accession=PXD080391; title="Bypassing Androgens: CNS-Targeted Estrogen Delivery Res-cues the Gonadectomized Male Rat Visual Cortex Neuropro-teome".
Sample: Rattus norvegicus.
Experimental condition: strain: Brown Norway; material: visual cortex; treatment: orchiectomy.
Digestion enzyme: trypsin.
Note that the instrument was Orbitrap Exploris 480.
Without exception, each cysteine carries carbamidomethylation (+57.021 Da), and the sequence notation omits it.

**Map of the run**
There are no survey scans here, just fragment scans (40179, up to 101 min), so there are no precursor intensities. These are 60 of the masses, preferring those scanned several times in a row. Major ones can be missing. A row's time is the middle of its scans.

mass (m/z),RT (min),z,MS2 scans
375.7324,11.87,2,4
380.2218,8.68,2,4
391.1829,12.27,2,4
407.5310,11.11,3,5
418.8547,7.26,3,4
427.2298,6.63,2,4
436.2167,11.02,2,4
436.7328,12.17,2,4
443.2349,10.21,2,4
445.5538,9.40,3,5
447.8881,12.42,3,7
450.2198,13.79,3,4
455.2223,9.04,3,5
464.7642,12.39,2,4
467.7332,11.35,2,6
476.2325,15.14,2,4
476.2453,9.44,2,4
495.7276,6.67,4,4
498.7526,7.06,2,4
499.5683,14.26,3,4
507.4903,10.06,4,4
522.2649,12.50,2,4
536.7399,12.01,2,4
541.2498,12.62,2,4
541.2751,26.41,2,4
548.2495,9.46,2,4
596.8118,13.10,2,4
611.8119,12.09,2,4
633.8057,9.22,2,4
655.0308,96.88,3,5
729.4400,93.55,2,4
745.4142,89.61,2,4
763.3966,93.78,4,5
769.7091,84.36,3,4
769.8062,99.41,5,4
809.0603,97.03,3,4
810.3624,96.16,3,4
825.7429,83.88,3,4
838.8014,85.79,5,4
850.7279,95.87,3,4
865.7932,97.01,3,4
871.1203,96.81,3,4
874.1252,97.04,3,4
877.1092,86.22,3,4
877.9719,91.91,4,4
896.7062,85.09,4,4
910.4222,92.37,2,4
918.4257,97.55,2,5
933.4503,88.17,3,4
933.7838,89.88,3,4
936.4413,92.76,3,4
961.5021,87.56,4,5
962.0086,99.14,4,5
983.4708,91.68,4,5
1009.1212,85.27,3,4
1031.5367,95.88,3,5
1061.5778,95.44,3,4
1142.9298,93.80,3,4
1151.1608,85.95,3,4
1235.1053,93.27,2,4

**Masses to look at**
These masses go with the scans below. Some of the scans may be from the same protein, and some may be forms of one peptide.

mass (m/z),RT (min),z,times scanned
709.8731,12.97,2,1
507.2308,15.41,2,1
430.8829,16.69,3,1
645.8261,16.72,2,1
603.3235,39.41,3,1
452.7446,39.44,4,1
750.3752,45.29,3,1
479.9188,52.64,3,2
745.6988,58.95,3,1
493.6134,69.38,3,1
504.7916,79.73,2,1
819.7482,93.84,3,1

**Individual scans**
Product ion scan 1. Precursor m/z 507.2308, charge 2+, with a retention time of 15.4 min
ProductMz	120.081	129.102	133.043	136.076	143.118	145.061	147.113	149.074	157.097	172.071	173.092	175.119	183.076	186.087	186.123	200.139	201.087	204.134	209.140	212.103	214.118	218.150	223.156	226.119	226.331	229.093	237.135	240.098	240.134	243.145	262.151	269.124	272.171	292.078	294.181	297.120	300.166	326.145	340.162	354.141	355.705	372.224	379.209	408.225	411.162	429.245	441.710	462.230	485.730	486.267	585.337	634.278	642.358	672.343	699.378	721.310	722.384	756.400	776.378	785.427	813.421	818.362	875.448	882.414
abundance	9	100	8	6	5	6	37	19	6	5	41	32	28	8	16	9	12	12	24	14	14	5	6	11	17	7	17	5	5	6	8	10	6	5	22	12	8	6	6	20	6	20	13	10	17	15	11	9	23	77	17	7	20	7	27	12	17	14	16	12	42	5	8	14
Peptide candidates:
1. MCGKEFNK	fairly confident
Peaks accounted for:
129.102 y1-H2O+
147.113 y1+
722.384 y6+
882.414 y7+
441.710 y7++
408.225 y3+
120.081 imm F
133.043 imm C(cam)
243.145 y2-H2O+
292.078 b2+
Probably co-isolated: EAGGGGVGGPGAK [z=2] - b2+ 201.087, y2+ 218.150, y4+ 372.224, y5+ 429.245, y6+ 486.267, y7+ 585.337, y8+ 642.358, y9+ 699.378, y10+ 756.400, y11+ 813.421

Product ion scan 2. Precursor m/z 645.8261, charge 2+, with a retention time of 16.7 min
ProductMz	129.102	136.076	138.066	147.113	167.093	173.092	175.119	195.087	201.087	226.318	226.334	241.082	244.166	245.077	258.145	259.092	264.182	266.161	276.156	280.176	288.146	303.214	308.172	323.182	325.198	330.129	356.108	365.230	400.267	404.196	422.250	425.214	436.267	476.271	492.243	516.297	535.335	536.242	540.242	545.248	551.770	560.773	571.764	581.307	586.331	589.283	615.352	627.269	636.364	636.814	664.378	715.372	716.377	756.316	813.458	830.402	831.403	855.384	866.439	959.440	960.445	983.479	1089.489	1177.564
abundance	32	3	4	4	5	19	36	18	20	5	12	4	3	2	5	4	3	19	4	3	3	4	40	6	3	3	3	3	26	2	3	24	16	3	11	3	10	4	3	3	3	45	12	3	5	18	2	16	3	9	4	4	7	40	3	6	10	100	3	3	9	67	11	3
Peptide candidates:
1. IGHKVESDSYR	confident
Peaks accounted for:
855.384 y7+
983.479 y8+
560.773 y9++
756.316 y6+
308.172 b3+
175.119 y1+
425.214 y3+
266.161 HK internal
195.087 GH internal
589.283 y10++
627.269 y5+
436.267 b4+
492.243 y8++
535.335 b5+
636.814 precursor-H2O++
323.182 GHK internal
167.093 GH-CO internal
664.378 b6+
866.439 b8+
280.176 a3+
1177.564 y10+
365.230 HKV internal
551.770 y9-H2O++
422.250 GHKV internal
136.076 imm Y
540.242 y4+

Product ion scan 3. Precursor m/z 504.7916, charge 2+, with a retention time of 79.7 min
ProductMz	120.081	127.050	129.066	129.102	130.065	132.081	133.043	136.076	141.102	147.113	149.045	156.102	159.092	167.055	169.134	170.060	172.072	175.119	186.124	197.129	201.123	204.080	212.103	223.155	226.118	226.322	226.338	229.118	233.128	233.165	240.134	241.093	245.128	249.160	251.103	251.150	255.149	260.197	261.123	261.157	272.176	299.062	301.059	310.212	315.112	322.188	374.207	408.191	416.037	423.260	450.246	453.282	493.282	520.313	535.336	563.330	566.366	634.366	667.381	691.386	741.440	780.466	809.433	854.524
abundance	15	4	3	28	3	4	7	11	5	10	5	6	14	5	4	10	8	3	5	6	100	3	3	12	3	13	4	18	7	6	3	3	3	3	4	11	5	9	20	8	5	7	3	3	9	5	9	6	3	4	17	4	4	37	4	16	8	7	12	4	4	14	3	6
Peptide candidates:
1. DILFPYIK	confident
Peaks accounted for:
201.123 a2+
520.313 y4+
129.102 y1-H2O+
229.118 b2+
120.081 imm F
780.466 y6+
667.381 y5+
136.076 imm Y
147.113 y1+
260.197 y2+
374.207 PYI internal
408.191 FPY internal
423.260 y3+

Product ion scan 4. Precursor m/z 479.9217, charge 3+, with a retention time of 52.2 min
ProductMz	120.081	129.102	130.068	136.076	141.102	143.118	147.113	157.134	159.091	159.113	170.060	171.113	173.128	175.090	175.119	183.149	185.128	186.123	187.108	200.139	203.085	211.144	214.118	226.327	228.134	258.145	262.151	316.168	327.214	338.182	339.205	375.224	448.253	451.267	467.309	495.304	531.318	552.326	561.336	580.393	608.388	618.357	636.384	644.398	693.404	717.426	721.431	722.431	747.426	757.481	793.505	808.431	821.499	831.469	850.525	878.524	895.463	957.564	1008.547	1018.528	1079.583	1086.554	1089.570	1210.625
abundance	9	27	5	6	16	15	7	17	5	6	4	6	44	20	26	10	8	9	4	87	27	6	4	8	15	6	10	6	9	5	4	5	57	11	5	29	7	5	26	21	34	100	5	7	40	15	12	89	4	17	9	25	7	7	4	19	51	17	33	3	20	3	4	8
Peptide candidates:
1. NIMALSDGGKLYR	confident
Peaks accounted for:
200.139 a2+
895.463 y8+
693.404 y6+
1008.547 y9+
175.119 y1+
808.431 y7+
1079.583 y10+
228.134 b2+
451.267 y3+
1210.625 y11+
136.076 imm Y
316.168 IMA internal
338.182 y2+
636.384 y5+

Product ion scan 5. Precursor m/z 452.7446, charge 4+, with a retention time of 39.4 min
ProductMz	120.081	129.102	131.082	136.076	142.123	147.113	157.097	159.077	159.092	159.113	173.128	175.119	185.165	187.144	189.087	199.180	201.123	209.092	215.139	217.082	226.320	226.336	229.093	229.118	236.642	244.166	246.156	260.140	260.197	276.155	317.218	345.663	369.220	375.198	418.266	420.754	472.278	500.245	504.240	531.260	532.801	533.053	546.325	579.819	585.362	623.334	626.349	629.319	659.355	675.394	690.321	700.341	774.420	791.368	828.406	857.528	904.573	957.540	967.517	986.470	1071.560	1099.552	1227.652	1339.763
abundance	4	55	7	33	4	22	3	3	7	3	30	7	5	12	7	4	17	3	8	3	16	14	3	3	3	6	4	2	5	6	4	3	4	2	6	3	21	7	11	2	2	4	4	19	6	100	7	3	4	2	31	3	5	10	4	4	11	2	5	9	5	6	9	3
Peptide candidates:
1. NKQELDINNISTYKK	fairly confident
Peaks accounted for:
129.102 y1-H2O+
136.076 imm Y
147.113 y1+
626.349 y5+
500.245 b4+
967.517 y8+
774.420 y13-H2O++
Probably co-isolated: LTWEEAR [z=2] - y1+ 175.119, b2+ 215.139, y2+ 246.156, y3+ 375.198, y4+ 504.240, y5+ 690.321, y6+ 791.368

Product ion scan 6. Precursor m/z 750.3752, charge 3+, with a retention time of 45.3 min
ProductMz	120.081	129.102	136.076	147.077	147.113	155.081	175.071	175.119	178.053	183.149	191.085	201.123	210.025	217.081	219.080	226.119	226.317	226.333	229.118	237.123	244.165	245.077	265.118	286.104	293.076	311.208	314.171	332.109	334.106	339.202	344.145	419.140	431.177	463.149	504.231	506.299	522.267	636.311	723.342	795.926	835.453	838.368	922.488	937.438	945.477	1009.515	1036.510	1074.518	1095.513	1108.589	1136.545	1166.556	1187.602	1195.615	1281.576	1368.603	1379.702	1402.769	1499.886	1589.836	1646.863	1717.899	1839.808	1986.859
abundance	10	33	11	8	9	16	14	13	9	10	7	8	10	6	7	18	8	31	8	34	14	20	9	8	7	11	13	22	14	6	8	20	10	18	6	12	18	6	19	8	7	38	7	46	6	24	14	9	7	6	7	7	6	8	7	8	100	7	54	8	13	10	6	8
Peptide candidates:
1. SSEDLAGPLPSSVSSSTTSSKPK	confident
Peaks accounted for:
1379.702 y14+
129.102 y1-H2O+
1009.515 y10+
332.109 SED internal
419.140 b4+
226.119 AGP internal
175.071 b2+
244.165 y2+
1646.863 y17+
1717.899 y18+
147.113 y1+
1589.836 y16+
286.104 b3-H2O+
1195.615 y12+
147.077 a2+
835.453 y8+
922.488 y9+
339.202 LAGP internal
1108.589 y11+
Probably co-isolated: MSDEVVDSNPYSR [z=2] - y1+ 175.119, b2+ 219.080, b3+ 334.106, b4+ 463.149, y4+ 522.267, y5+ 636.311, y6+ 723.342, y7+ 838.368, y8+ 937.438, y9+ 1036.510

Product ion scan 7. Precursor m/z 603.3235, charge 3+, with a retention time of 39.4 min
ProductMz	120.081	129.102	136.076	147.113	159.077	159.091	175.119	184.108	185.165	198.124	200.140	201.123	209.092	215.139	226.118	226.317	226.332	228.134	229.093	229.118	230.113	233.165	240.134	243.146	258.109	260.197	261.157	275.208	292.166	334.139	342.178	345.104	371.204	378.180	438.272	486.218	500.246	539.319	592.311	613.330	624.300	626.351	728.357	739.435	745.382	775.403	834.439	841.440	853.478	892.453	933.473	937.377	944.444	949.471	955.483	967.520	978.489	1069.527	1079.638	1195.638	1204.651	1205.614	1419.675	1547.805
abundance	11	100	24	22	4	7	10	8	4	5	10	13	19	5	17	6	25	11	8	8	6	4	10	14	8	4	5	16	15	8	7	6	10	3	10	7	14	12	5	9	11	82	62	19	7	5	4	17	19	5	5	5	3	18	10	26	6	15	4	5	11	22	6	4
The same neutral mass as scan 5, in a different charge state and at about the same time. The peaks in common include that scan's b4+, y1+, y5+ and y8+.
Peptide candidates:
1. NKQELDINNISTYKK	confident
Peaks accounted for:
129.102 y1-H2O+
626.351 y5+
728.357 b6+
967.520 y8+
136.076 imm Y
147.113 y1+
853.478 y7+
739.435 y6+
226.118 b2-NH3+
841.440 b7+
275.208 y2+
292.166 YK internal
1069.527 b9+
500.246 b4+
243.146 b2+
201.123 IS internal
539.319 y4+
228.134 IN internal
200.140 IN-CO internal
371.204 b3+
438.272 y3+
955.483 b8+
613.330 b5+
229.093 NN internal
229.118 LD internal
258.109 QE internal
486.218 QELD internal
342.178 INN internal
230.113 QE-CO internal
261.157 y4-H2O++
1195.638 y10+
1547.805 y13-H2O+

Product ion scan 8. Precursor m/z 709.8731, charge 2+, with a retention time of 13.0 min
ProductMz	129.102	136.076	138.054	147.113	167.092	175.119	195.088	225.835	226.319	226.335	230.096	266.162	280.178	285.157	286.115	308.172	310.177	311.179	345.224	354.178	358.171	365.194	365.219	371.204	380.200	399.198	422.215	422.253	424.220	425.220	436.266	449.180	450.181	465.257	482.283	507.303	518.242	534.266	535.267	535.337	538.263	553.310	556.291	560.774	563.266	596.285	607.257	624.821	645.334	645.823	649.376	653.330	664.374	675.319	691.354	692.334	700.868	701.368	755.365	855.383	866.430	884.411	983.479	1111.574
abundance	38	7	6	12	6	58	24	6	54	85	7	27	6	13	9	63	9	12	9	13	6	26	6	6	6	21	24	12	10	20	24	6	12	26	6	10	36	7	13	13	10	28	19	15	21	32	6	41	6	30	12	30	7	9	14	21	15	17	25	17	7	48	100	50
Against scan 2, the neutral mass is about 128.09 Da heavier. Recurring here: scan 2's b3+, b4+, b5+, b6+ and b8+. Moved by the same mass: that scan's y3+ to 553.310 (y4+ here), y5+ to 755.365 (y6+ here), y6+ to 884.411 (y7+ here), y7+ to 983.479 (y8+ here), y8+ to 1111.574 (y9+ here).
Peptide candidates:
1. IGHKVESDSYRK	confident
Peaks accounted for:
983.479 y8+
308.172 b3+
1111.574 y9+
884.411 y7+
624.821 y10++
129.102 y1-H2O+
653.330 y11++
553.310 y4+
755.365 y6+
436.266 b4+
556.291 y9++
701.368 precursor-NH3++
700.868 precursor-H2O++
535.337 b5+
422.253 GHKV internal
147.113 y1+
136.076 imm Y
866.430 b8+
664.374 b6+
280.178 a3+

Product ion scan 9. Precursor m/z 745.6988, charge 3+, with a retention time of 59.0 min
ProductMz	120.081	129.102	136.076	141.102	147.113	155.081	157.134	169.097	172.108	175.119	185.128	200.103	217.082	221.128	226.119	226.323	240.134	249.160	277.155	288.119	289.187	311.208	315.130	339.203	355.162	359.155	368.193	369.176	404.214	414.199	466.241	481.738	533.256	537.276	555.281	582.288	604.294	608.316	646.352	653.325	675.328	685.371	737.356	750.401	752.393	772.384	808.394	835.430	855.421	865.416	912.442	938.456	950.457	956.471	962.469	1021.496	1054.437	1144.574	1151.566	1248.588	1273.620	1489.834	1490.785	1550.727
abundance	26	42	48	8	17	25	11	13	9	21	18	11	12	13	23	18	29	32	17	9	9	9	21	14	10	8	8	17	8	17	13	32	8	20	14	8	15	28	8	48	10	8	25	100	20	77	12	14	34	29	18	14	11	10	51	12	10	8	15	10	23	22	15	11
Peptide candidates:
1. LYLASHPQYAEPGAEAAFSGR	confident
Peaks accounted for:
962.469 y10+
136.076 imm Y
481.738 y10++
249.160 a2+
865.416 y9+
608.316 y6+
120.081 imm F
737.356 y7+
226.119 PGA internal
1273.620 b11+
175.119 y1+
537.276 y5+
277.155 b2+
466.241 y4+
808.394 y8+
950.457 b18-NH3++
1550.727 y15+
355.162 AEPG internal
1144.574 b10+
685.371 b6+

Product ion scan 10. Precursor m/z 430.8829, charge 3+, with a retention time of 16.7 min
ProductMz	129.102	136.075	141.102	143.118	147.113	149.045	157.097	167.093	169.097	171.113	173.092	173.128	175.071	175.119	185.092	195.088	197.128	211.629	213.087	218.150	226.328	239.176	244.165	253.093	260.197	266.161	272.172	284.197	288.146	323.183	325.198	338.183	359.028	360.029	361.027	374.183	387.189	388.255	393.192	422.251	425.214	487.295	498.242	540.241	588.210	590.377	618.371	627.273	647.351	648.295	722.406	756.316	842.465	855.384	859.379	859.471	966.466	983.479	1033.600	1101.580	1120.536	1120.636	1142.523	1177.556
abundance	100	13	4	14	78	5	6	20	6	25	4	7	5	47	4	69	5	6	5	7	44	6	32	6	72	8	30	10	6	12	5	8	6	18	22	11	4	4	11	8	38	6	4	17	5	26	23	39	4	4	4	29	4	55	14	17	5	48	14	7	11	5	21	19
Same neutral mass as scan 2, in a different charge state and at about the same time. Recurring here: that scan's y1+, y3+, y4+, y5+, y6+, y7+, y8+ and y10+.
Peptide candidates:
1. IGHKVESDSYR	fairly confident
Peaks accounted for:
855.384 y7+
983.479 y8+
175.119 y1+
627.273 y5+
425.214 y3+
756.316 y6+
171.113 b2+
1177.556 y10+
540.241 y4+
143.118 a2+
136.075 imm Y
323.183 GHK internal
374.183 y9+++
1120.536 y9+
393.192 y10+++
422.251 GHKV internal
338.183 y2+
647.351 b6-NH3+

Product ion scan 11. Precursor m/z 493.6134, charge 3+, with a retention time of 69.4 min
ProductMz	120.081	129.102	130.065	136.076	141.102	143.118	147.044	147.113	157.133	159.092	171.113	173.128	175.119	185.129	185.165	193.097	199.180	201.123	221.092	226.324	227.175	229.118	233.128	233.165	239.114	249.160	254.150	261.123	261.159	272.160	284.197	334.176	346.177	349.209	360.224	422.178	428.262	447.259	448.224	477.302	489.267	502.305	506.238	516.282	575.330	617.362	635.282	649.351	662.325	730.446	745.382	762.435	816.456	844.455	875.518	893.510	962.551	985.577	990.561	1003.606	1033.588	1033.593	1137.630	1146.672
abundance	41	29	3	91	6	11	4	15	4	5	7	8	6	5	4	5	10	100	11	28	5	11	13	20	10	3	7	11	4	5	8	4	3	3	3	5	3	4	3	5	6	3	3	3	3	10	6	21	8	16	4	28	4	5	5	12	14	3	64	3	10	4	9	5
Compared with scan 3, the neutral mass is about 470.25 Da heavier. Recurring here: that scan's b2+ and y1+. Moved by the same mass: that scan's y2+ to 730.446 (y6+ here), y3+ to 893.510 (y7+ here), y5+ to 1137.630 (y9+ here).
Peptide candidates:
1. DILFPYIKENVK	confident
Peaks accounted for:
201.123 a2+
136.076 imm Y
990.561 b8+
120.081 imm F
129.102 y1-H2O+
233.165 LF-CO internal
730.446 y6+
147.113 y1+
233.128 PY-CO internal
893.510 y7+
229.118 b2+
261.123 PY internal
199.180 IL-CO internal
617.362 y5+
1137.630 y9+
489.267 b4+
227.175 IL internal
844.455 b7-H2O+
745.382 PYIKEN internal
447.259 y7++
261.159 LF internal
360.224 y3+
502.305 PYIK internal
Probably co-isolated: YGLLASILGDKTTK [z=3] - b2+ 221.092, b3+ 334.176, y3+ 349.209, y4+ 477.302, y6+ 649.351, y7+ 762.435, y8+ 875.518, y9+ 962.551, y10+ 1033.588, y11+ 1146.672

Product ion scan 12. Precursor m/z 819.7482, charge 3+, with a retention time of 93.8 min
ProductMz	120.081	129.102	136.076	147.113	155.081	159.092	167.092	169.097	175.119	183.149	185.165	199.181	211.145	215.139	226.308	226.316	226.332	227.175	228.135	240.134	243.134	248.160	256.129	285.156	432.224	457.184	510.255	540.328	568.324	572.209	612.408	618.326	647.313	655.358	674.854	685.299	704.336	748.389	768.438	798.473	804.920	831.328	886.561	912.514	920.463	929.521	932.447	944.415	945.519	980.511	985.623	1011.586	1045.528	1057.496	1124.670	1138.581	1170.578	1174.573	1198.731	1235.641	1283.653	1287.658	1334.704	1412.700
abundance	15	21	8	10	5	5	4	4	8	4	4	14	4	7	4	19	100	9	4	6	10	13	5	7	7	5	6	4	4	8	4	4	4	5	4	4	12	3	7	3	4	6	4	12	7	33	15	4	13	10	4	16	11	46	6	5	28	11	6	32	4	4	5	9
Peptide candidates:
1. LLFGHSTEGDILELIDGHFDTK	confident
Peaks accounted for:
1057.496 b10+
1170.578 b11+
129.102 y1-H2O+
932.447 y8+
120.081 imm F
199.181 a2+
248.160 y2+
704.336 y6+
1045.528 y9+
1174.573 y10+
147.113 y1+
1412.700 b13+
227.175 b2+
510.255 y4+
457.184 DGHF internal
655.358 b6+
1283.653 b12+
568.324 b5+
1287.658 y11+
540.328 a5+
647.313 y5+
Probably co-isolated: KGTVLLADNVIVPGTPDFLAYVR [z=3] - y1+ 175.119, b6+ 612.408, y6+ 768.438, b8+ 798.473, b9+ 912.514, b10+ 1011.586, b11+ 1124.670, y10+ 1138.581, y11+ 1235.641, y12+ 1334.704

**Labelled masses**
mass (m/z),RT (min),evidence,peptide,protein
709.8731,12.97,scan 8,IGHKVESDSYRK,Enoph1
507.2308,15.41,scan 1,MCGKEFNK,Calb1
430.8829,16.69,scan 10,IGHKVESDSYR,Enoph1
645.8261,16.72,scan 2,IGHKVESDSYR,Enoph1
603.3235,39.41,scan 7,NKQELDINNISTYKK,Calb1
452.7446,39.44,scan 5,NKQELDINNISTYKK,Calb1
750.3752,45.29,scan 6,SSEDLAGPLPSSVSSSTTSSKPK,Sh2b1
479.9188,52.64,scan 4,NIMALSDGGKLYR,Calb1
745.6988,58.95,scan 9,LYLASHPQYAEPGAEAAFSGR,Sh2b1
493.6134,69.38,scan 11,DILFPYIKENVK,Enoph1
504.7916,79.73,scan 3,DILFPYIK,Enoph1
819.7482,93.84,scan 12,LLFGHSTEGDILELIDGHFDTK,Enoph1

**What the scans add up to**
- Scans 1, 4, 5 and 7: 3 peptides of Calbindin (Calb1, P07171). These scans cover residues 186-193 and 222-249 of its 261 residues.
- Scans 2, 3, 8, 10, 11 and 12: 5 peptides of Enolase-phosphatase E1 (Enoph1, Q5PPH0). These scans cover residues 29-40 and 159-192 of its 261 residues.
- Scans 6 and 9: 2 peptides of SH2B adapter protein 1 (Sh2b1, Q62985). These scans cover residues 47-67 and 126-148 of its 756 residues.